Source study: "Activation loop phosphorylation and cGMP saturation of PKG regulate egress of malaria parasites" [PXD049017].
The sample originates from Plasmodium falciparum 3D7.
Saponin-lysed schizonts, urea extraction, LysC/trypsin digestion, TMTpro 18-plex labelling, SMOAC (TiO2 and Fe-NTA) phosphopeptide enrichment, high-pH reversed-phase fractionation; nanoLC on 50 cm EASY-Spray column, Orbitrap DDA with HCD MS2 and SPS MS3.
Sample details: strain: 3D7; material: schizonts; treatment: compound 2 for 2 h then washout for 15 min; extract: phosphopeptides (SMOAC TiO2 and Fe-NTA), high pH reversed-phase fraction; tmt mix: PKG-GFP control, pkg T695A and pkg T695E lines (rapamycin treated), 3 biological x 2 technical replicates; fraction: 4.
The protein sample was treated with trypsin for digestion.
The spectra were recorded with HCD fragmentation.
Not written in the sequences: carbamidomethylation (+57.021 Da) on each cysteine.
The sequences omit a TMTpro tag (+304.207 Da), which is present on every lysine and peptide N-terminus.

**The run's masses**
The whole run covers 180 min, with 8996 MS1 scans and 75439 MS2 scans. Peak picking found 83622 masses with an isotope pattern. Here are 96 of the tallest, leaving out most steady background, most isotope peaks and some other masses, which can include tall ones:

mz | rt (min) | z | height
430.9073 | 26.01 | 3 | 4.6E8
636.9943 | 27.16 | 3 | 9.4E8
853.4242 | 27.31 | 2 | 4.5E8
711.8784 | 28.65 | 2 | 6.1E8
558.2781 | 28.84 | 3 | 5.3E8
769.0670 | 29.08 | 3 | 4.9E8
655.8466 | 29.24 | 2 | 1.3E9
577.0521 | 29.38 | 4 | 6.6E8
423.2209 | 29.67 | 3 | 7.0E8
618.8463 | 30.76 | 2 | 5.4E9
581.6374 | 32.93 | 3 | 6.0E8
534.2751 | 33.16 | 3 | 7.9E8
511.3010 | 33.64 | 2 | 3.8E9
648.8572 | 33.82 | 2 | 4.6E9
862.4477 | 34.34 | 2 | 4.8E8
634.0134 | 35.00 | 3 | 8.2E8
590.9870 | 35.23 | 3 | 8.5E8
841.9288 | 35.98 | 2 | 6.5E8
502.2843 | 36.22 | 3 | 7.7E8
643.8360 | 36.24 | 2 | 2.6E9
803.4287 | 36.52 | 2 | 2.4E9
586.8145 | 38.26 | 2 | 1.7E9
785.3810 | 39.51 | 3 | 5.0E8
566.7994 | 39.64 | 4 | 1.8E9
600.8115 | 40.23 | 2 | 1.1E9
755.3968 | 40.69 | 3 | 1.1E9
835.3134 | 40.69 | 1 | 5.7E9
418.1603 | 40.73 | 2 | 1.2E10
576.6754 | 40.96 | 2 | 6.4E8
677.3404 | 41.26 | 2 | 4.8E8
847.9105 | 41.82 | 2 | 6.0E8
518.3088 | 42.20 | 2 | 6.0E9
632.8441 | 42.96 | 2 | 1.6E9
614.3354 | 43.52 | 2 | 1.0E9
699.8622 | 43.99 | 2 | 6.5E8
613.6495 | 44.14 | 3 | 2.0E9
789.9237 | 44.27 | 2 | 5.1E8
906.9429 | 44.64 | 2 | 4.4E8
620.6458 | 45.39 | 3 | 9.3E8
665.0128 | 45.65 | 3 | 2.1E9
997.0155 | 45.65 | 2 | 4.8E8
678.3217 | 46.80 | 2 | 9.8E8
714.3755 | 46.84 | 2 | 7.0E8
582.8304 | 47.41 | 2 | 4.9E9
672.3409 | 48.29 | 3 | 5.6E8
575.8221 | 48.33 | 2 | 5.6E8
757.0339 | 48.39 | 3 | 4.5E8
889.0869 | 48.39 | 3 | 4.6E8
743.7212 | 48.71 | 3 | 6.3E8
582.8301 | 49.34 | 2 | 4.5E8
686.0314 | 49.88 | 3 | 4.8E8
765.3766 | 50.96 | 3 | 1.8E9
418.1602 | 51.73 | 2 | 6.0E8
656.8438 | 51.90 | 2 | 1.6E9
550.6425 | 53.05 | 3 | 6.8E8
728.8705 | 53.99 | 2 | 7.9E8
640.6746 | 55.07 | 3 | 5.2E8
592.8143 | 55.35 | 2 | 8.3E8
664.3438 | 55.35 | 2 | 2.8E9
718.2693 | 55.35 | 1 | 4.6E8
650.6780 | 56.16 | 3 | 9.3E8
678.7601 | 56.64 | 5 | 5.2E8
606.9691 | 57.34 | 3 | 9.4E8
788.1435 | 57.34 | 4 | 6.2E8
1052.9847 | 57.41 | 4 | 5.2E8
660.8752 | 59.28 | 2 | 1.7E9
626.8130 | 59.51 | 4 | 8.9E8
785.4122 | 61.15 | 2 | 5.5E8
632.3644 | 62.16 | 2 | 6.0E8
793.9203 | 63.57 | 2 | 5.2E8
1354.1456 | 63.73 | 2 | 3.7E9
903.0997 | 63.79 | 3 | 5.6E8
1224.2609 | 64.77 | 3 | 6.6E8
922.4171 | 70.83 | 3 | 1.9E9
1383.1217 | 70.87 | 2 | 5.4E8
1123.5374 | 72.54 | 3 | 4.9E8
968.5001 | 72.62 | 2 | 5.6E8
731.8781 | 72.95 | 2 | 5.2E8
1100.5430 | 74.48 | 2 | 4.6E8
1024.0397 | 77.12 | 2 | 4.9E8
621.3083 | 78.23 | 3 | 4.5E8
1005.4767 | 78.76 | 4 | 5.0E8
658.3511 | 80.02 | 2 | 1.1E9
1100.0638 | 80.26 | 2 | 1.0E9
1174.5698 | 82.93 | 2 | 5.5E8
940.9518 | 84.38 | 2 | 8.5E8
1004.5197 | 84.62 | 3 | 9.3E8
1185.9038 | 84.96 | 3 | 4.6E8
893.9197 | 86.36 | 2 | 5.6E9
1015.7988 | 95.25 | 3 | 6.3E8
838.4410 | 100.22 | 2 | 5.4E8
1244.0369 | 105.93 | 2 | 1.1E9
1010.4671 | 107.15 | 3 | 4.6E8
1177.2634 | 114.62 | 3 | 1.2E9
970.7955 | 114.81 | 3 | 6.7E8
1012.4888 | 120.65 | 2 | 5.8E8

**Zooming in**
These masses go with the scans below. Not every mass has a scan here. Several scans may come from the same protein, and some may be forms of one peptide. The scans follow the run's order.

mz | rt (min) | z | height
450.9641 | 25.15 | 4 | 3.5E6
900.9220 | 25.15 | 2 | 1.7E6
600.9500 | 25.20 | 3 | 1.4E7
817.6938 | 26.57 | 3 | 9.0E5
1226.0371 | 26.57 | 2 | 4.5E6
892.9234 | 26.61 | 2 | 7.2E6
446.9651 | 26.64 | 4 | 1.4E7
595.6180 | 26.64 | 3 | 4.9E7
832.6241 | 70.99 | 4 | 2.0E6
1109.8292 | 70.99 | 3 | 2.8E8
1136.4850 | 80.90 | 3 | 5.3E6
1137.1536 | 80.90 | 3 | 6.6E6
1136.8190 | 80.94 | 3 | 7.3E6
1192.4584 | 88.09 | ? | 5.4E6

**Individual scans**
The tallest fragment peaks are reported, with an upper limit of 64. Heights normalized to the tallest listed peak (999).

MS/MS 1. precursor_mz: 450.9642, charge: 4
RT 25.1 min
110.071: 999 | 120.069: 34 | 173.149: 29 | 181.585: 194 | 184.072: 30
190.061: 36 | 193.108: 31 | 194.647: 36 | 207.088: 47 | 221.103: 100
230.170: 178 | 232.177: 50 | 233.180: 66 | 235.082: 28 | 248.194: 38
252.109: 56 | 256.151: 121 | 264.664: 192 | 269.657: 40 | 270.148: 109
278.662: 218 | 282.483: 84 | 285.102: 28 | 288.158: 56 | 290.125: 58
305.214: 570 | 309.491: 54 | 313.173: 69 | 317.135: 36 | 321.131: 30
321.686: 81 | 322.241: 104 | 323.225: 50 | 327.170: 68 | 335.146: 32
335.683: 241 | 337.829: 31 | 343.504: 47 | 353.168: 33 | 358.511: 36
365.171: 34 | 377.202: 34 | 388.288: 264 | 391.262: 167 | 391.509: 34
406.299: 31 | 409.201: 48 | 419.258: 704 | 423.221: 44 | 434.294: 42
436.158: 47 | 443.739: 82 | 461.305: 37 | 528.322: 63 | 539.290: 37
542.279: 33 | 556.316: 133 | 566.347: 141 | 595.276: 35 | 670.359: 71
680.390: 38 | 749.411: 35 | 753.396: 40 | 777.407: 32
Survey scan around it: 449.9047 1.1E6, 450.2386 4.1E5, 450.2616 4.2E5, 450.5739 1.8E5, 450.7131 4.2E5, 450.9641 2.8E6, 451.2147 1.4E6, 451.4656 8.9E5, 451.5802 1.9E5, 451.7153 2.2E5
Candidates, best first:
1) NHNM[Oxidation]HS[Phospho]NDK 99%
From: Kelch domain-containing protein, putative (PF3D7_1468100, Q8IKF6)
Peak assignments:
110.071: 999 immonium H | 120.069: 34 none | 173.149: 29 none | 181.585: 194 none | 184.072: 30 none
190.061: 36 none | 193.108: 31 none | 194.647: 36 none | 207.088: 47 none | 221.103: 100 none
230.170: 178 none | 232.177: 50 none | 233.180: 66 none | 235.082: 28 none | 248.194: 38 none
252.109: 56 internal HN | 256.151: 121 none | 264.664: 192 none | 269.657: 40 b2-H2O++ | 270.148: 109 b2-NH3++
278.662: 218 b2++ | 282.483: 84 none | 285.102: 28 internal M[Oxidation]H | 288.158: 56 none | 290.125: 58 none
305.214: 570 tag ion | 309.491: 54 none | 313.173: 69 none | 317.135: 36 none | 321.131: 30 none
321.686: 81 none | 322.241: 104 none | 323.225: 50 none | 327.170: 68 b3-NH3++ | 335.146: 32 none
335.683: 241 b3++ | 337.829: 31 none | 343.504: 47 none | 353.168: 33 none | 358.511: 36 none
365.171: 34 none | 377.202: 34 none | 388.288: 264 none | 391.262: 167 a1+ | 391.509: 34 none
406.299: 31 none | 409.201: 48 b4++ | 419.258: 704 b1+ | 423.221: 44 none | 434.294: 42 y1-NH3+
436.158: 47 none | 443.739: 82 y5-H3PO4++ | 461.305: 37 none | 528.322: 63 a2+ | 539.290: 37 b2-NH3+
542.279: 33 none | 556.316: 133 b2+ | 566.347: 141 y2+ | 595.276: 35 none | 670.359: 71 b3+
680.390: 38 y3+ | 749.411: 35 y4-H3PO4+ | 753.396: 40 b4-CH4SO+ | 777.407: 32 none

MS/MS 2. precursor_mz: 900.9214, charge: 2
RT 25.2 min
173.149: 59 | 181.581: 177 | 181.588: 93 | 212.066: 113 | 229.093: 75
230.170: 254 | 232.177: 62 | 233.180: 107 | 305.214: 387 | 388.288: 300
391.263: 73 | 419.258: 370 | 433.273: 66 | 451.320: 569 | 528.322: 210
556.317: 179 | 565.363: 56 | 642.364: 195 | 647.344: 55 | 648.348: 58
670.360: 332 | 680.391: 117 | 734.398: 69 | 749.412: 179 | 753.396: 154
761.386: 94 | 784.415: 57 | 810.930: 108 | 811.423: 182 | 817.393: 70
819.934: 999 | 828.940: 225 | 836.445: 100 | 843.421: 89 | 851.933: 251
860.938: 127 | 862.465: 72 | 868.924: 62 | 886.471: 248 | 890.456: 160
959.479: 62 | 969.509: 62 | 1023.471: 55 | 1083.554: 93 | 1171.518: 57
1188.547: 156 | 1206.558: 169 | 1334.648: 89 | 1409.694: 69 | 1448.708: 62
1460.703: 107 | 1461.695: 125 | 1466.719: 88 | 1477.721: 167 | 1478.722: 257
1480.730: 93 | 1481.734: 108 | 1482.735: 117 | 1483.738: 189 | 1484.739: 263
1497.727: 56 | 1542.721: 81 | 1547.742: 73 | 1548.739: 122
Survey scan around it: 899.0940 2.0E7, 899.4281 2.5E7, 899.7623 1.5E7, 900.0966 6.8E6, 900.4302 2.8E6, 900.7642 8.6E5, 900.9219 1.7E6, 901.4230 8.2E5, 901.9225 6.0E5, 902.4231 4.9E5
Same neutral mass as scan 1, in a different charge state and at about the same time. Shared peaks include that scan's b1+, b2+, b3+ and y3+.
Candidates, best first:
1) NHNM[Oxidation]HS[Phospho]NDK 99%
From: Kelch domain-containing protein, putative (PF3D7_1468100, Q8IKF6)
Peak assignments:
173.149: 59 none | 181.581: 177 none | 181.588: 93 none | 212.066: 113 none | 229.093: 75 none
230.170: 254 none | 232.177: 62 none | 233.180: 107 none | 305.214: 387 tag ion | 388.288: 300 none
391.263: 73 a1+ | 419.258: 370 b1+ | 433.273: 66 none | 451.320: 569 y1+ | 528.322: 210 a2+
556.317: 179 b2+ | 565.363: 56 none | 642.364: 195 a3+ | 647.344: 55 none | 648.348: 58 none
670.360: 332 b3+ | 680.391: 117 y3+ | 734.398: 69 none | 749.412: 179 y4-H3PO4+ | 753.396: 154 b4-CH4SO+
761.386: 94 none | 784.415: 57 none | 810.930: 108 none | 811.423: 182 none | 817.393: 70 b4+
819.934: 999 none | 828.940: 225 none | 836.445: 100 none | 843.421: 89 none | 851.933: 251 precursor-H3PO4++
860.938: 127 none | 862.465: 72 none | 868.924: 62 precursor-CH4SO++ | 886.471: 248 y5-H3PO4+ | 890.456: 160 b5-CH4SO+
959.479: 62 none | 969.509: 62 none | 1023.471: 55 b6-H3PO4+ | 1083.554: 93 none | 1171.518: 57 none
1188.547: 156 none | 1206.558: 169 none | 1334.648: 89 none | 1409.694: 69 none | 1448.708: 62 none
1460.703: 107 none | 1461.695: 125 none | 1466.719: 88 none | 1477.721: 167 none | 1478.722: 257 none
1480.730: 93 none | 1481.734: 108 none | 1482.735: 117 none | 1483.738: 189 none | 1484.739: 263 none
1497.727: 56 none | 1542.721: 81 none | 1547.742: 73 none | 1548.739: 122 none

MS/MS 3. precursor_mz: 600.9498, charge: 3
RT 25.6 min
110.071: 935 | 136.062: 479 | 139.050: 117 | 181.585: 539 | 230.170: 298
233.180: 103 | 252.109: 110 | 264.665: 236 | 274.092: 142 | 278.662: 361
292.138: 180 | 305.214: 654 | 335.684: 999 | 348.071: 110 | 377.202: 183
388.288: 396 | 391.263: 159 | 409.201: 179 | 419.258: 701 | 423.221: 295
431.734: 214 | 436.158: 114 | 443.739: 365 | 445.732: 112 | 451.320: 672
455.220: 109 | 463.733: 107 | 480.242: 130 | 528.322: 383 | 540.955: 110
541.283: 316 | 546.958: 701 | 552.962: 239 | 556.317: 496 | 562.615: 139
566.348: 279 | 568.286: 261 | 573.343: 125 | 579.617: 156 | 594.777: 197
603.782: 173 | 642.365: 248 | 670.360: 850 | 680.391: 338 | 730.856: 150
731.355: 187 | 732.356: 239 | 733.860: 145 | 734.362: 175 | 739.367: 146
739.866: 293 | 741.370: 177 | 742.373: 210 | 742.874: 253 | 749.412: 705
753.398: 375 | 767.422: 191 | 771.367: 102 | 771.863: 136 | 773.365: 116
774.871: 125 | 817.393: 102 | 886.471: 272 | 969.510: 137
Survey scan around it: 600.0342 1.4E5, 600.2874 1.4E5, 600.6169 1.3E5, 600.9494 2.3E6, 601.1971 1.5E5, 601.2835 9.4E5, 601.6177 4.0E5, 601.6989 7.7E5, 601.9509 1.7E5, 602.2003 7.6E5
Same neutral mass as scan 1, at another charge and at about the same time. Shared peaks include that scan's b1+, b2+, b2++, b3+, b3++, b4++, y2+ and y3+.
Candidates, best first:
1) NHNM[Oxidation]HS[Phospho]NDK 99%
From: Kelch domain-containing protein, putative (PF3D7_1468100, Q8IKF6)
Peak assignments:
110.071: 935 immonium H | 136.062: 479 none | 139.050: 117 none | 181.585: 539 none | 230.170: 298 none
233.180: 103 none | 252.109: 110 internal HN | 264.665: 236 none | 274.092: 142 none | 278.662: 361 b2++
292.138: 180 none | 305.214: 654 tag ion | 335.684: 999 b3++ | 348.071: 110 none | 377.202: 183 none
388.288: 396 none | 391.263: 159 a1+ | 409.201: 179 b4++ | 419.258: 701 b1+ | 423.221: 295 none
431.734: 214 none | 436.158: 114 none | 443.739: 365 y5-H3PO4++ | 445.732: 112 none | 451.320: 672 y1+
455.220: 109 none | 463.733: 107 none | 480.242: 130 none | 528.322: 383 a2+ | 540.955: 110 none
541.283: 316 none | 546.958: 701 none | 552.962: 239 none | 556.317: 496 b2+ | 562.615: 139 none
566.348: 279 y2+ | 568.286: 261 precursor-H3PO4+++ | 573.343: 125 none | 579.617: 156 precursor-CH4SO+++ | 594.777: 197 none
603.782: 173 none | 642.365: 248 a3+ | 670.360: 850 b3+ | 680.391: 338 y3+ | 730.856: 150 none
731.355: 187 none | 732.356: 239 none | 733.860: 145 none | 734.362: 175 none | 739.367: 146 none
739.866: 293 none | 741.370: 177 none | 742.373: 210 none | 742.874: 253 none | 749.412: 705 y4-H3PO4+
753.398: 375 b4-CH4SO+ | 767.422: 191 none | 771.367: 102 none | 771.863: 136 none | 773.365: 116 none
774.871: 125 none | 817.393: 102 b4+ | 886.471: 272 y5-H3PO4+ | 969.510: 137 none

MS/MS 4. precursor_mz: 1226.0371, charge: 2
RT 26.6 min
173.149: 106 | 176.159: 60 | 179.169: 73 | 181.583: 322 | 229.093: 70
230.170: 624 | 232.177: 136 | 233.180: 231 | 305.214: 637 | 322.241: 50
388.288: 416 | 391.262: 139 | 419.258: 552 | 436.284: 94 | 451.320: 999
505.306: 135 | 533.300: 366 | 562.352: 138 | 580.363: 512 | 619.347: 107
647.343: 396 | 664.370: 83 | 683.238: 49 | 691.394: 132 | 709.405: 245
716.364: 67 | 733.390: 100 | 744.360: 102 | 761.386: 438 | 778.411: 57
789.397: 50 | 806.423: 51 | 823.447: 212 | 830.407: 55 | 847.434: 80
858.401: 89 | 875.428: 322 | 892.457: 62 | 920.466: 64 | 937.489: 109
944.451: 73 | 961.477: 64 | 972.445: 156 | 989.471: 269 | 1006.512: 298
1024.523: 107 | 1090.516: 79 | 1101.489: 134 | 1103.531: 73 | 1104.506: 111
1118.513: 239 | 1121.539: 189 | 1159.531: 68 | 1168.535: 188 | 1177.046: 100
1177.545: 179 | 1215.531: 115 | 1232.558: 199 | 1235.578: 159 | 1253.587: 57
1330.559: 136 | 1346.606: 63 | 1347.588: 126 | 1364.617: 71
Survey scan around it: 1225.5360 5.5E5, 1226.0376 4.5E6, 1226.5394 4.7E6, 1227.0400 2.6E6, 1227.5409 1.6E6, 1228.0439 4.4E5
Candidates, best first:
1) NNNNNNENDS[Phospho]NNEEK 99%
From: Kelch domain-containing protein, putative (PF3D7_1468100, Q8IKF6)
Peak assignments:
173.149: 106 none | 176.159: 60 none | 179.169: 73 none | 181.583: 322 none | 229.093: 70 internal NN
230.170: 624 none | 232.177: 136 none | 233.180: 231 none | 305.214: 637 tag ion | 322.241: 50 none
388.288: 416 none | 391.262: 139 a1+ | 419.258: 552 b1+ | 436.284: 94 none | 451.320: 999 y1+
505.306: 135 a2+ | 533.300: 366 b2+ | 562.352: 138 y2-H2O+ | 580.363: 512 y2+ | 619.347: 107 a3+
647.343: 396 b3+ | 664.370: 83 none | 683.238: 49 none | 691.394: 132 y3-H2O+ | 709.405: 245 y3+
716.364: 67 none | 733.390: 100 a4+ | 744.360: 102 b4-NH3+ | 761.386: 438 b4+ | 778.411: 57 none
789.397: 50 none | 806.423: 51 y4-NH3+ | 823.447: 212 y4+ | 830.407: 55 none | 847.434: 80 a5+
858.401: 89 b5-NH3+ | 875.428: 322 b5+ | 892.457: 62 none | 920.466: 64 y5-NH3+ | 937.489: 109 y5+
944.451: 73 none | 961.477: 64 a6+ | 972.445: 156 b6-NH3+ | 989.471: 269 b6+ | 1006.512: 298 y6-H3PO4+
1024.523: 107 none | 1090.516: 79 a7+ | 1101.489: 134 b7-NH3+ | 1103.531: 73 none | 1104.506: 111 none
1118.513: 239 b7+ | 1121.539: 189 y7-H3PO4+ | 1159.531: 68 none | 1168.535: 188 none | 1177.046: 100 precursor-H3PO4++
1177.545: 179 precursor-H3PO4++ M+1 | 1215.531: 115 b8-NH3+ | 1232.558: 199 b8+ | 1235.578: 159 y8-H3PO4+ | 1253.587: 57 none
1330.559: 136 b9-NH3+ | 1346.606: 63 none | 1347.588: 126 b9+ | 1364.617: 71 y9-H3PO4+

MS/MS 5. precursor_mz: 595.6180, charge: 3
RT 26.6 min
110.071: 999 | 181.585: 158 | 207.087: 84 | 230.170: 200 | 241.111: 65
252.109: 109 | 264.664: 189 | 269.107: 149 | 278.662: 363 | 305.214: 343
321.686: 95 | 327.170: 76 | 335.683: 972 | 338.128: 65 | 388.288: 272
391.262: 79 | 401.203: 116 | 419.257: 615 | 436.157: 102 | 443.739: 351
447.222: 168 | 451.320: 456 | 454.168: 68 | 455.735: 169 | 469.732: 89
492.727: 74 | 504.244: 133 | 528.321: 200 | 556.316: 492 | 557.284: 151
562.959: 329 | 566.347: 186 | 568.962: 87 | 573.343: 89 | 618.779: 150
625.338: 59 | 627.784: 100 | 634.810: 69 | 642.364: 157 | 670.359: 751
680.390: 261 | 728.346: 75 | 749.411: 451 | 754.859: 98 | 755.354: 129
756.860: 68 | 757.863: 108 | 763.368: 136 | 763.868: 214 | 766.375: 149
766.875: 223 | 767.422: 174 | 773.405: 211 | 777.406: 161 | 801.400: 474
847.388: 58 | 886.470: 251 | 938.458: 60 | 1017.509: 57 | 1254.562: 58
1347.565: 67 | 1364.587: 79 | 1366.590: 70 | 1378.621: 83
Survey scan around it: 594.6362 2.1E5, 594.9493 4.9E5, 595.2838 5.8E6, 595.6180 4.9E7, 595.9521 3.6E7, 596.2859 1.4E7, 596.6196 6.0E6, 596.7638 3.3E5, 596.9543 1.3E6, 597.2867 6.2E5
Compared with scan 3, this peptide measures about 16.00 Da lighter. Shared peaks include scan 3's b1+, b2+, b2++, b3+, b3++, y1+, y2+ and y3+. Shifted by that mass, divided by the ion's charge: that scan's b4+ to 801.40, b4++ to 401.20.
Candidates, best first:
1) NHNMHS[Phospho]NDK 99%
From: Kelch domain-containing protein, putative (PF3D7_1468100, Q8IKF6)
Peak assignments:
110.071: 999 immonium H | 181.585: 158 none | 207.087: 84 none | 230.170: 200 none | 241.111: 65 internal MH-CO
252.109: 109 internal HN | 264.664: 189 none | 269.107: 149 internal MH | 278.662: 363 b2++ | 305.214: 343 tag ion
321.686: 95 none | 327.170: 76 b3-NH3++ | 335.683: 972 b3++ | 338.128: 65 none | 388.288: 272 none
391.262: 79 a1+ | 401.203: 116 b4++ | 419.257: 615 b1+ | 436.157: 102 none | 443.739: 351 y5-H3PO4++
447.222: 168 none | 451.320: 456 y1+ | 454.168: 68 none | 455.735: 169 none | 469.732: 89 b5++
492.727: 74 y5++ | 504.244: 133 b6-H3PO4++ | 528.321: 200 a2+ | 556.316: 492 b2+ | 557.284: 151 none
562.959: 329 precursor-H3PO4+++ | 566.347: 186 y2+ | 568.962: 87 none | 573.343: 89 none | 618.779: 150 b8-H3PO4++
625.338: 59 none | 627.784: 100 none | 634.810: 69 y8-H3PO4++ | 642.364: 157 a3+ | 670.359: 751 b3+
680.390: 261 y3+ | 728.346: 75 none | 749.411: 451 y4-H3PO4+ | 754.859: 98 none | 755.354: 129 none
756.860: 68 none | 757.863: 108 none | 763.368: 136 none | 763.868: 214 none | 766.375: 149 none
766.875: 223 none | 767.422: 174 none | 773.405: 211 a4+ | 777.406: 161 none | 801.400: 474 b4+
847.388: 58 y4+ | 886.470: 251 y5-H3PO4+ | 938.458: 60 b5+ | 1017.509: 57 y6-H3PO4+ | 1254.562: 58 none
1347.565: 67 none | 1364.587: 79 none | 1366.590: 70 y8+ | 1378.621: 83 none

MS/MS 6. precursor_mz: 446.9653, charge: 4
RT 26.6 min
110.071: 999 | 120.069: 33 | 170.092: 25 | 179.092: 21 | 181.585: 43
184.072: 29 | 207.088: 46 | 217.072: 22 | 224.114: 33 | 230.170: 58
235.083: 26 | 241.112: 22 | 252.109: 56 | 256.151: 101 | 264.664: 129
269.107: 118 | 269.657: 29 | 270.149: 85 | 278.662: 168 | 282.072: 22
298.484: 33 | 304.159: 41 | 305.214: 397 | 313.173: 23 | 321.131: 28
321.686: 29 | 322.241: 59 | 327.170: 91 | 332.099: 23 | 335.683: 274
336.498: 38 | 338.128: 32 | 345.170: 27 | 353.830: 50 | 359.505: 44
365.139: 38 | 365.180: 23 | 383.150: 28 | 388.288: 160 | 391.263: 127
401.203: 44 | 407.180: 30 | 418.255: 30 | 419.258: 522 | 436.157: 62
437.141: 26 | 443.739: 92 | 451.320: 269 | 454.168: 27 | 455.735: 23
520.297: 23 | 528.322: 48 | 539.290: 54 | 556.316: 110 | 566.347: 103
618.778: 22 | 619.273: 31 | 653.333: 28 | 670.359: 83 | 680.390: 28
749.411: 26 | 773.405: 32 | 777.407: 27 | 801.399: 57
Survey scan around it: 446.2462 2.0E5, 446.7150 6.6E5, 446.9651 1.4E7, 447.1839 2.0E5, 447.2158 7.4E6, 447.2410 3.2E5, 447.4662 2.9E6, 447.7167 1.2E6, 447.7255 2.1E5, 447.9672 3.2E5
Same neutral mass as scan 5, in a different charge state and at about the same time. Recurring here: scan 5's b2++, b3+, b3++, b4+, b4++, y1+, y2+ and y3+.
Candidates, best first:
1) NHNMHS[Phospho]NDK 99%
From: Kelch domain-containing protein, putative (PF3D7_1468100, Q8IKF6)
Peak assignments:
110.071: 999 immonium H | 120.069: 33 none | 170.092: 25 none | 179.092: 21 none | 181.585: 43 none
184.072: 29 none | 207.088: 46 none | 217.072: 22 none | 224.114: 33 internal HN-CO | 230.170: 58 none
235.083: 26 none | 241.112: 22 internal MH-CO | 252.109: 56 internal HN | 256.151: 101 none | 264.664: 129 none
269.107: 118 internal MH | 269.657: 29 b2-H2O++ | 270.149: 85 b2-NH3++ | 278.662: 168 b2++ | 282.072: 22 none
298.484: 33 none | 304.159: 41 none | 305.214: 397 tag ion | 313.173: 23 none | 321.131: 28 none
321.686: 29 none | 322.241: 59 none | 327.170: 91 b3-NH3++ | 332.099: 23 none | 335.683: 274 b3++
336.498: 38 none | 338.128: 32 none | 345.170: 27 none | 353.830: 50 none | 359.505: 44 none
365.139: 38 none | 365.180: 23 none | 383.150: 28 internal HNM | 388.288: 160 none | 391.263: 127 a1+
401.203: 44 b4++ | 407.180: 30 none | 418.255: 30 none | 419.258: 522 b1+ | 436.157: 62 none
437.141: 26 none | 443.739: 92 y5-H3PO4++ | 451.320: 269 y1+ | 454.168: 27 none | 455.735: 23 none
520.297: 23 none | 528.322: 48 a2+ | 539.290: 54 b2-NH3+ | 556.316: 110 b2+ | 566.347: 103 y2+
618.778: 22 b8-H3PO4++ | 619.273: 31 none | 653.333: 28 b3-NH3+ | 670.359: 83 b3+ | 680.390: 28 y3+
749.411: 26 y4-H3PO4+ | 773.405: 32 a4+ | 777.407: 27 none | 801.399: 57 b4+

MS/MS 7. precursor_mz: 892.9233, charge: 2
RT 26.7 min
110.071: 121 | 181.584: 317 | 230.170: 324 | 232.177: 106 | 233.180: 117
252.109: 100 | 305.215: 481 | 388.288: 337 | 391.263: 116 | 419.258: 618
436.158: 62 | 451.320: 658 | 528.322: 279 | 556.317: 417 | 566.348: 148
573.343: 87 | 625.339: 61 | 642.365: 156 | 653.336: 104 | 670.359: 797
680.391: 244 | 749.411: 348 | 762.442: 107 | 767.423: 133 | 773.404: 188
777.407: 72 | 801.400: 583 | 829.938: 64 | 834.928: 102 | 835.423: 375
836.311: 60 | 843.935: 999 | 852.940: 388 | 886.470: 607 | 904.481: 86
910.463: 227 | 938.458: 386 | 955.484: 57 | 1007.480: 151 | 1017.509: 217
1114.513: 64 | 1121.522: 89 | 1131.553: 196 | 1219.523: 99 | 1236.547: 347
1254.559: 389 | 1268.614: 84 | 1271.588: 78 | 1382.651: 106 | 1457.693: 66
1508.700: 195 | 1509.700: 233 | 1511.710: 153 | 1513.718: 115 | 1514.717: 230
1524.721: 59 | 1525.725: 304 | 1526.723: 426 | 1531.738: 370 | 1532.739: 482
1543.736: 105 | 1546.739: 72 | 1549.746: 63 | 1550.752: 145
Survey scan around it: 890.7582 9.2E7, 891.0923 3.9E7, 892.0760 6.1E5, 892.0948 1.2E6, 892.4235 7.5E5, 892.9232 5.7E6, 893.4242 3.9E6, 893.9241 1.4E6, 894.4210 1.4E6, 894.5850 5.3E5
The same neutral mass as scan 6, at another charge and at about the same time. Shared peaks include that scan's b1+, b2+, b3+, b4+, y1+, y2+ and y3+.
Candidates, best first:
1) NHNMHS[Phospho]NDK 99%
From: Kelch domain-containing protein, putative (PF3D7_1468100, Q8IKF6)
Peak assignments:
110.071: 121 immonium H | 181.584: 317 none | 230.170: 324 none | 232.177: 106 none | 233.180: 117 none
252.109: 100 internal HN | 305.215: 481 tag ion | 388.288: 337 none | 391.263: 116 a1+ | 419.258: 618 b1+
436.158: 62 none | 451.320: 658 y1+ | 528.322: 279 a2+ | 556.317: 417 b2+ | 566.348: 148 y2+
573.343: 87 none | 625.339: 61 none | 642.365: 156 a3+ | 653.336: 104 b3-NH3+ | 670.359: 797 b3+
680.391: 244 y3+ | 749.411: 348 y4-H3PO4+ | 762.442: 107 none | 767.423: 133 none | 773.404: 188 a4+
777.407: 72 none | 801.400: 583 b4+ | 829.938: 64 none | 834.928: 102 none | 835.423: 375 none
836.311: 60 none | 843.935: 999 precursor-H3PO4++ | 852.940: 388 none | 886.470: 607 y5-H3PO4+ | 904.481: 86 none
910.463: 227 a5+ | 938.458: 386 b5+ | 955.484: 57 none | 1007.480: 151 b6-H3PO4+ | 1017.509: 217 y6-H3PO4+
1114.513: 64 none | 1121.522: 89 b7-H3PO4+ | 1131.553: 196 y7-H3PO4+ | 1219.523: 99 none | 1236.547: 347 b8-H3PO4+
1254.559: 389 none | 1268.614: 84 y8-H3PO4+ | 1271.588: 78 none | 1382.651: 106 none | 1457.693: 66 none
1508.700: 195 none | 1509.700: 233 none | 1511.710: 153 none | 1513.718: 115 none | 1514.717: 230 none
1524.721: 59 none | 1525.725: 304 none | 1526.723: 426 none | 1531.738: 370 none | 1532.739: 482 none
1543.736: 105 none | 1546.739: 72 none | 1549.746: 63 none | 1550.752: 145 none

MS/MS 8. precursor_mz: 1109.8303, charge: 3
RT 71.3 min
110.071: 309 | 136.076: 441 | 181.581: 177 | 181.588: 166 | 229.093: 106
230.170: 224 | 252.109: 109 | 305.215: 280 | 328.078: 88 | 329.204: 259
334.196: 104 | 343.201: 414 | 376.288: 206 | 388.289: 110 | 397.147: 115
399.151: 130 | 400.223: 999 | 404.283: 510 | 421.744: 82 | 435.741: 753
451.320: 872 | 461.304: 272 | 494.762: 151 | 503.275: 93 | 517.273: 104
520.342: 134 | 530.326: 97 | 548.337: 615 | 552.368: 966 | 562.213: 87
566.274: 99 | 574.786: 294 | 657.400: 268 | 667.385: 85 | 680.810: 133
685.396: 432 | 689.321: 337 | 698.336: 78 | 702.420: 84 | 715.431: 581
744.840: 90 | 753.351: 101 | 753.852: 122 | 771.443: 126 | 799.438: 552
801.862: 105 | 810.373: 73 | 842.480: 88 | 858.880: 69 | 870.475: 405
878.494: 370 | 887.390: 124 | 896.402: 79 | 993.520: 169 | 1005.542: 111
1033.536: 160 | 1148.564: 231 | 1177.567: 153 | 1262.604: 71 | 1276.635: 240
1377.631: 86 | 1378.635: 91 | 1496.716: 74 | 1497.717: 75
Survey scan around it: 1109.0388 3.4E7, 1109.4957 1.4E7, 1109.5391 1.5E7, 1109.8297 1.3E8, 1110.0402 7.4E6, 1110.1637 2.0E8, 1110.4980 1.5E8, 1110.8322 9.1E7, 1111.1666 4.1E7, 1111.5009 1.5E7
Candidates, best first:
1) VGSHNAYDNDQNNGYVS[Phospho]DDYYTK 99%
From: Kelch domain-containing protein, putative (PF3D7_1468100, Q8IKF6)
Peak assignments:
110.071: 309 immonium H | 136.076: 441 immonium Y | 181.581: 177 none | 181.588: 166 none | 229.093: 106 internal NN
230.170: 224 none | 252.109: 109 internal HN | 305.215: 280 tag ion | 328.078: 88 none | 329.204: 259 none
334.196: 104 b4-H2O++ | 343.201: 414 b4++ | 376.288: 206 a1+ | 388.289: 110 none | 397.147: 115 none
399.151: 130 none | 400.223: 999 b5++ | 404.283: 510 b1+ | 421.744: 82 none | 435.741: 753 b6++
451.320: 872 y1+ | 461.304: 272 b2+ | 494.762: 151 none | 503.275: 93 none | 517.273: 104 b7++
520.342: 134 a3+ | 530.326: 97 b3-H2O+ | 548.337: 615 b3+ | 552.368: 966 y2+ | 562.213: 87 none
566.274: 99 b8-NH3++ | 574.786: 294 b8++ | 657.400: 268 a4+ | 667.385: 85 b4-H2O+ | 680.810: 133 b10-NH3++
685.396: 432 b4+ | 689.321: 337 b10++ | 698.336: 78 none | 702.420: 84 none | 715.431: 581 y3+
744.840: 90 b11-NH3++ | 753.351: 101 b11++ | 753.852: 122 b11++ M+1 | 771.443: 126 a5+ | 799.438: 552 b5+
801.862: 105 b12-NH3++ | 810.373: 73 b12++ | 842.480: 88 a6+ | 858.880: 69 b13-NH3++ | 870.475: 405 b6+
878.494: 370 y4+ | 887.390: 124 b14-NH3++ | 896.402: 79 none | 993.520: 169 y5+ | 1005.542: 111 a7+
1033.536: 160 b7+ | 1148.564: 231 b8+ | 1177.567: 153 y7-H3PO4+ | 1262.604: 71 b9+ | 1276.635: 240 y8-H3PO4+
1377.631: 86 b10+ | 1378.635: 91 b10+ M+1 | 1496.716: 74 y10-H3PO4+ | 1497.717: 75 y10-H3PO4+ M+1

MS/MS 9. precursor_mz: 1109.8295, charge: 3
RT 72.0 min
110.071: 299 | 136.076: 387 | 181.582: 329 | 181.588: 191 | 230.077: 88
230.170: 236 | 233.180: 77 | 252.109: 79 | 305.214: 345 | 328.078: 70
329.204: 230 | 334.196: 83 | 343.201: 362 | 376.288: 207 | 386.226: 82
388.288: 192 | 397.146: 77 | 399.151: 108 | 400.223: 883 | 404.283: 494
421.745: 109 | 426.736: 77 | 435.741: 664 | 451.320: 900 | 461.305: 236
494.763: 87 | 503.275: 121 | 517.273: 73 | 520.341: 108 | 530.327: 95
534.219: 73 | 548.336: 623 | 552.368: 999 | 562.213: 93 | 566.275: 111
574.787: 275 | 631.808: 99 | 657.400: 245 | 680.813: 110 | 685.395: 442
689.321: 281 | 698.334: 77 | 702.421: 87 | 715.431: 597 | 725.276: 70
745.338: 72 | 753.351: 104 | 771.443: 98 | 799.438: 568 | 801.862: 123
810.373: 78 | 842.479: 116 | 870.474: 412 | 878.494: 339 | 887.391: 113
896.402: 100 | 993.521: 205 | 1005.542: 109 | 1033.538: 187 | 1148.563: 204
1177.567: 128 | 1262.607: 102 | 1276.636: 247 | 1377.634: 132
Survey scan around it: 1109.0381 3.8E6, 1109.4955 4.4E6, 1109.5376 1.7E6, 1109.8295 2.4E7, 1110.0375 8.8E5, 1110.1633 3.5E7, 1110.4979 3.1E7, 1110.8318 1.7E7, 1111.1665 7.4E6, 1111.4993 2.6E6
The same precursor as scan 8. The peaks in common include that scan's b10++, b11++, b12++, y1+, y2+, y3+, y4+ and y5+.
Candidates, best first:
1) VGSHNAYDNDQNNGYVS[Phospho]DDYYTK 99%
From: Kelch domain-containing protein, putative (PF3D7_1468100, Q8IKF6)
Peak assignments:
110.071: 299 immonium H | 136.076: 387 immonium Y | 181.582: 329 none | 181.588: 191 none | 230.077: 88 internal DN
230.170: 236 none | 233.180: 77 none | 252.109: 79 internal HN | 305.214: 345 tag ion | 328.078: 70 none
329.204: 230 none | 334.196: 83 b4-H2O++ | 343.201: 362 b4++ | 376.288: 207 a1+ | 386.226: 82 none
388.288: 192 none | 397.146: 77 none | 399.151: 108 none | 400.223: 883 b5++ | 404.283: 494 b1+
421.745: 109 none | 426.736: 77 b6-H2O++ | 435.741: 664 b6++ | 451.320: 900 y1+ | 461.305: 236 b2+
494.763: 87 none | 503.275: 121 none | 517.273: 73 b7++ | 520.341: 108 a3+ | 530.327: 95 b3-H2O+
534.219: 73 none | 548.336: 623 b3+ | 552.368: 999 y2+ | 562.213: 93 none | 566.275: 111 b8-NH3++
574.787: 275 b8++ | 631.808: 99 b9++ | 657.400: 245 a4+ | 680.813: 110 b10-NH3++ | 685.395: 442 b4+
689.321: 281 b10++ | 698.334: 77 none | 702.421: 87 none | 715.431: 597 y3+ | 725.276: 70 none
745.338: 72 none | 753.351: 104 b11++ | 771.443: 98 a5+ | 799.438: 568 b5+ | 801.862: 123 b12-NH3++
810.373: 78 b12++ | 842.479: 116 a6+ | 870.474: 412 b6+ | 878.494: 339 y4+ | 887.391: 113 b14-NH3++
896.402: 100 none | 993.521: 205 y5+ | 1005.542: 109 a7+ | 1033.538: 187 b7+ | 1148.563: 204 b8+
1177.567: 128 y7-H3PO4+ | 1262.607: 102 b9+ | 1276.636: 247 y8-H3PO4+ | 1377.634: 132 b10+

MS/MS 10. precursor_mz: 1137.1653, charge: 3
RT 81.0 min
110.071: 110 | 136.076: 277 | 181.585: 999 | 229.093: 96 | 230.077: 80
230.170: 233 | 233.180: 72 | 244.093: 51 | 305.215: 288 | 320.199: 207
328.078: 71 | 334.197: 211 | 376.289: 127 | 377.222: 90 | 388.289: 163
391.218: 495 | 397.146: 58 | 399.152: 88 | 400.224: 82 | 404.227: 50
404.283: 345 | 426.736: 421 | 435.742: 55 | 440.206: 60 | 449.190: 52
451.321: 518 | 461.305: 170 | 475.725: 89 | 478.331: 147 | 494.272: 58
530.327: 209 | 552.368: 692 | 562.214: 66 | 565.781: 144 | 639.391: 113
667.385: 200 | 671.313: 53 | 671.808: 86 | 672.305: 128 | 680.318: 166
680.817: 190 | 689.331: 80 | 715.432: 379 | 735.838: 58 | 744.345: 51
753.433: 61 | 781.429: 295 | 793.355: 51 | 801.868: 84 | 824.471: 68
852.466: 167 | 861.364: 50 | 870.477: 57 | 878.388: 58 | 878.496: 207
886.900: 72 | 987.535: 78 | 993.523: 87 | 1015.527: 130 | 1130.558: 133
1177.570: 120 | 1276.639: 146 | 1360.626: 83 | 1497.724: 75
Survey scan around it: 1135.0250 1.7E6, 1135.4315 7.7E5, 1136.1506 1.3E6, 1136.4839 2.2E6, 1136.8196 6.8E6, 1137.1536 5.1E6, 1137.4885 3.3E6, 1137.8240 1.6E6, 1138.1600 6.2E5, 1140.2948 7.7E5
Candidates, best first:
1) VGS[Phospho]HNAYDNDQNNGYVS[Phospho]DDYYTK selected as M+2 90%
From: Kelch domain-containing protein, putative (PF3D7_1468100, Q8IKF6)
Peak assignments:
110.071: 110 immonium H | 136.076: 277 immonium Y | 181.585: 999 none | 229.093: 96 internal NN | 230.077: 80 internal DN
230.170: 233 none | 233.180: 72 none | 244.093: 51 internal DQ | 305.215: 288 tag ion | 320.199: 207 none
328.078: 71 none | 334.197: 211 b4-H3PO4++ | 376.289: 127 a1+ | 377.222: 90 none | 388.289: 163 none
391.218: 495 b5-H3PO4++ | 397.146: 58 none | 399.152: 88 none | 400.224: 82 none | 404.227: 50 none
404.283: 345 b1+ | 426.736: 421 b6-H3PO4++ | 435.742: 55 none | 440.206: 60 b5++ | 449.190: 52 none
451.321: 518 y1+ | 461.305: 170 b2+ | 475.725: 89 b6++ | 478.331: 147 none | 494.272: 58 none
530.327: 209 b3-H3PO4+ | 552.368: 692 y2+ | 562.214: 66 none | 565.781: 144 b8-H3PO4++ | 639.391: 113 none
667.385: 200 b4-H3PO4+ | 671.313: 53 none | 671.808: 86 none | 672.305: 128 none | 680.318: 166 b10-H3PO4++
680.817: 190 b10-H3PO4++ M+1 | 689.331: 80 none | 715.432: 379 y3+ | 735.838: 58 none | 744.345: 51 b11-H3PO4++
753.433: 61 none | 781.429: 295 b5-H3PO4+ | 793.355: 51 none | 801.868: 84 none | 824.471: 68 none
852.466: 167 b6-H3PO4+ | 861.364: 50 none | 870.477: 57 none | 878.388: 58 none | 878.496: 207 y4+
886.900: 72 b14-H3PO4++ | 987.535: 78 none | 993.523: 87 y5+ | 1015.527: 130 b7-H3PO4+ | 1130.558: 133 b8-H3PO4+
1177.570: 120 y7-H3PO4+ | 1276.639: 146 y8-H3PO4+ | 1360.626: 83 none | 1497.724: 75 none

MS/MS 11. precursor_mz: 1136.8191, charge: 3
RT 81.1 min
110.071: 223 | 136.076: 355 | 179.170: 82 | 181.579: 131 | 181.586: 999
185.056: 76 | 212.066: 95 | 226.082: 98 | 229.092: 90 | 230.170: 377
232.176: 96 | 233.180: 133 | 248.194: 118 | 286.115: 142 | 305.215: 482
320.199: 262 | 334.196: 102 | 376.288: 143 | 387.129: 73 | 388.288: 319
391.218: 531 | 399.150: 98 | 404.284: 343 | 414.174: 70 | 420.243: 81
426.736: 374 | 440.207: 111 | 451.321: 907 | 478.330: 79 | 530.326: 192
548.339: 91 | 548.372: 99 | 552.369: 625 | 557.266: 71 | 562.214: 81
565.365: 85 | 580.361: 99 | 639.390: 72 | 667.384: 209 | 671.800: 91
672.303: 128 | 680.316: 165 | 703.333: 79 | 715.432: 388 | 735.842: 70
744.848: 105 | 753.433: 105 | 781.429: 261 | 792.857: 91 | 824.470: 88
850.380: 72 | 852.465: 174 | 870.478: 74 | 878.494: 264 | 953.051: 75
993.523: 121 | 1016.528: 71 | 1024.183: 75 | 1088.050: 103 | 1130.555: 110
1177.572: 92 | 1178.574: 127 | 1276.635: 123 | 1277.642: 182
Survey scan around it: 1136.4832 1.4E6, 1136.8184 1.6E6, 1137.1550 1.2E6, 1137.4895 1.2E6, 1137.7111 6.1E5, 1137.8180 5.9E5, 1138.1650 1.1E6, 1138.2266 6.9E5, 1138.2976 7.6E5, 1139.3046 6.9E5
Candidates, best first:
1) VGS[Phospho]HNAYDNDQNNGYVS[Phospho]DDYYTK selected as M+1 95%
From: Kelch domain-containing protein, putative (PF3D7_1468100, Q8IKF6)
Peak assignments:
110.071: 223 immonium H | 136.076: 355 immonium Y | 179.170: 82 none | 181.579: 131 none | 181.586: 999 none
185.056: 76 none | 212.066: 95 none | 226.082: 98 none | 229.092: 90 internal NN | 230.170: 377 none
232.176: 96 none | 233.180: 133 none | 248.194: 118 none | 286.115: 142 internal NNG | 305.215: 482 tag ion
320.199: 262 none | 334.196: 102 b4-H3PO4++ | 376.288: 143 a1+ | 387.129: 73 none | 388.288: 319 none
391.218: 531 b5-H3PO4++ | 399.150: 98 none | 404.284: 343 b1+ | 414.174: 70 internal QNNG | 420.243: 81 none
426.736: 374 b6-H3PO4++ | 440.207: 111 b5++ | 451.321: 907 y1+ | 478.330: 79 none | 530.326: 192 b3-H3PO4+
548.339: 91 none | 548.372: 99 none | 552.369: 625 y2+ | 557.266: 71 none | 562.214: 81 none
565.365: 85 none | 580.361: 99 none | 639.390: 72 none | 667.384: 209 b4-H3PO4+ | 671.800: 91 none
672.303: 128 none | 680.316: 165 b10-H3PO4++ | 703.333: 79 none | 715.432: 388 y3+ | 735.842: 70 none
744.848: 105 none | 753.433: 105 none | 781.429: 261 b5-H3PO4+ | 792.857: 91 none | 824.470: 88 none
850.380: 72 none | 852.465: 174 b6-H3PO4+ | 870.478: 74 none | 878.494: 264 y4+ | 953.051: 75 none
993.523: 121 y5+ | 1016.528: 71 none | 1024.183: 75 none | 1088.050: 103 none | 1130.555: 110 b8-H3PO4+
1177.572: 92 y7-H3PO4+ | 1178.574: 127 y7-H3PO4+ M+1 | 1276.635: 123 y8-H3PO4+ | 1277.642: 182 y8-H3PO4+ M+1

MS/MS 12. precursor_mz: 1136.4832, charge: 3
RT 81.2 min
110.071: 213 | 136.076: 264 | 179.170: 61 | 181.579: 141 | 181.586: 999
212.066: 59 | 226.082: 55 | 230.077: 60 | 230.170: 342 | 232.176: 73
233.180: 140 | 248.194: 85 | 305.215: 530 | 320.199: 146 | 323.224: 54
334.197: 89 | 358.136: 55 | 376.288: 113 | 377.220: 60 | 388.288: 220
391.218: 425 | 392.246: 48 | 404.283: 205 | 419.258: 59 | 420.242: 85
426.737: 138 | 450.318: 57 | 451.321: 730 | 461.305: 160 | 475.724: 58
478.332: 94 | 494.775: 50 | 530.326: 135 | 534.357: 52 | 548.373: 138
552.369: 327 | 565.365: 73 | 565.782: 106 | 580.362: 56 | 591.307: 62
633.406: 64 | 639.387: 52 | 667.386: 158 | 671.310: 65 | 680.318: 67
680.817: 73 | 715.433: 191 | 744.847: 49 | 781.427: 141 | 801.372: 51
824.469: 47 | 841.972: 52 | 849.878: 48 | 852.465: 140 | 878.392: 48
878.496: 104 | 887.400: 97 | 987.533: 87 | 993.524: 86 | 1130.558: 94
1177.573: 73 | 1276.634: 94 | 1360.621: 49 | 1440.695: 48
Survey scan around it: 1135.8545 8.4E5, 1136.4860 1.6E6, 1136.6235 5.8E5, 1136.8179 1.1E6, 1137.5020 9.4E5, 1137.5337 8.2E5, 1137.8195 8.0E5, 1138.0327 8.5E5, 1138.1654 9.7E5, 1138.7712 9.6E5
Against scan 8, this peptide measures about 79.96 Da heavier. Shared peaks include scan 8's b1+, b2+, y1+, y2+, y3+, y4+ and y5+. Shifted by that mass, divided by the ion's charge: that scan's b6++ to 475.72.
Candidates, best first:
1) VGS[Phospho]HNAYDNDQNNGYVS[Phospho]DDYYTK 95%
From: Kelch domain-containing protein, putative (PF3D7_1468100, Q8IKF6)
Peak assignments:
110.071: 213 immonium H | 136.076: 264 immonium Y | 179.170: 61 none | 181.579: 141 none | 181.586: 999 none
212.066: 59 none | 226.082: 55 none | 230.077: 60 internal DN | 230.170: 342 none | 232.176: 73 none
233.180: 140 none | 248.194: 85 none | 305.215: 530 tag ion | 320.199: 146 none | 323.224: 54 none
334.197: 89 b4-H3PO4++ | 358.136: 55 internal NDQ | 376.288: 113 a1+ | 377.220: 60 none | 388.288: 220 none
391.218: 425 b5-H3PO4++ | 392.246: 48 none | 404.283: 205 b1+ | 419.258: 59 none | 420.242: 85 none
426.737: 138 b6-H3PO4++ | 450.318: 57 none | 451.321: 730 y1+ | 461.305: 160 b2+ | 475.724: 58 b6++
478.332: 94 none | 494.775: 50 none | 530.326: 135 b3-H3PO4+ | 534.357: 52 y2-H2O+ | 548.373: 138 none
552.369: 327 y2+ | 565.365: 73 none | 565.782: 106 b8-H3PO4++ | 580.362: 56 none | 591.307: 62 none
633.406: 64 none | 639.387: 52 none | 667.386: 158 b4-H3PO4+ | 671.310: 65 none | 680.318: 67 b10-H3PO4++
680.817: 73 b10-H3PO4++ M+1 | 715.433: 191 y3+ | 744.847: 49 none | 781.427: 141 b5-H3PO4+ | 801.372: 51 b12-H3PO4++
824.469: 47 none | 841.972: 52 none | 849.878: 48 none | 852.465: 140 b6-H3PO4+ | 878.392: 48 none
878.496: 104 y4+ | 887.400: 97 none | 987.533: 87 none | 993.524: 86 y5+ | 1130.558: 94 b8-H3PO4+
1177.573: 73 y7-H3PO4+ | 1276.634: 94 y8-H3PO4+ | 1360.621: 49 none | 1440.695: 48 none

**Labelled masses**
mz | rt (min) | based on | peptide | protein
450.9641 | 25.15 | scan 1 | NHNM[Oxidation]HS[Phospho]NDK | Kelch domain-containing protein, putative (Q8IKF6)
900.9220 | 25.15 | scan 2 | NHNM[Oxidation]HS[Phospho]NDK | Kelch domain-containing protein, putative (Q8IKF6)
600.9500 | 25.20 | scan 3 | NHNM[Oxidation]HS[Phospho]NDK | Kelch domain-containing protein, putative (Q8IKF6)
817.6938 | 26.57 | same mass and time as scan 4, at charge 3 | NNNNNNENDS[Phospho]NNEEK | Kelch domain-containing protein, putative (Q8IKF6)
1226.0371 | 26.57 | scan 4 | NNNNNNENDS[Phospho]NNEEK | Kelch domain-containing protein, putative (Q8IKF6)
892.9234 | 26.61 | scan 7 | NHNMHS[Phospho]NDK | Kelch domain-containing protein, putative (Q8IKF6)
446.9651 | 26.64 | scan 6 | NHNMHS[Phospho]NDK | Kelch domain-containing protein, putative (Q8IKF6)
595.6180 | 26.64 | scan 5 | NHNMHS[Phospho]NDK | Kelch domain-containing protein, putative (Q8IKF6)
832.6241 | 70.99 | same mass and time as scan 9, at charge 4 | VGSHNAYDNDQNNGYVS[Phospho]DDYYTK | Kelch domain-containing protein, putative (Q8IKF6)
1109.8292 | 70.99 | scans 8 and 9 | VGSHNAYDNDQNNGYVS[Phospho]DDYYTK | Kelch domain-containing protein, putative (Q8IKF6)
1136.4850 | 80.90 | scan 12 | VGS[Phospho]HNAYDNDQNNGYVS[Phospho]DDYYTK | Kelch domain-containing protein, putative (Q8IKF6)
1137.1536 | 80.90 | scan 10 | VGS[Phospho]HNAYDNDQNNGYVS[Phospho]DDYYTK selected as M+2 | Kelch domain-containing protein, putative (Q8IKF6)
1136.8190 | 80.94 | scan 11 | VGS[Phospho]HNAYDNDQNNGYVS[Phospho]DDYYTK selected as M+1 | Kelch domain-containing protein, putative (Q8IKF6)
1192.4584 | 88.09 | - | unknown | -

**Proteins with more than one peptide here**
- Scans 1, 2, 3, 4, 5, 6, 7, 8, 9, 10, 11 and 12: 3 peptides of Kelch domain-containing protein, putative (PF3D7_1468100, Q8IKF6). These scans cover residues 1077-1085, 1428-1442 and 1459-1481 of its 2558 residues.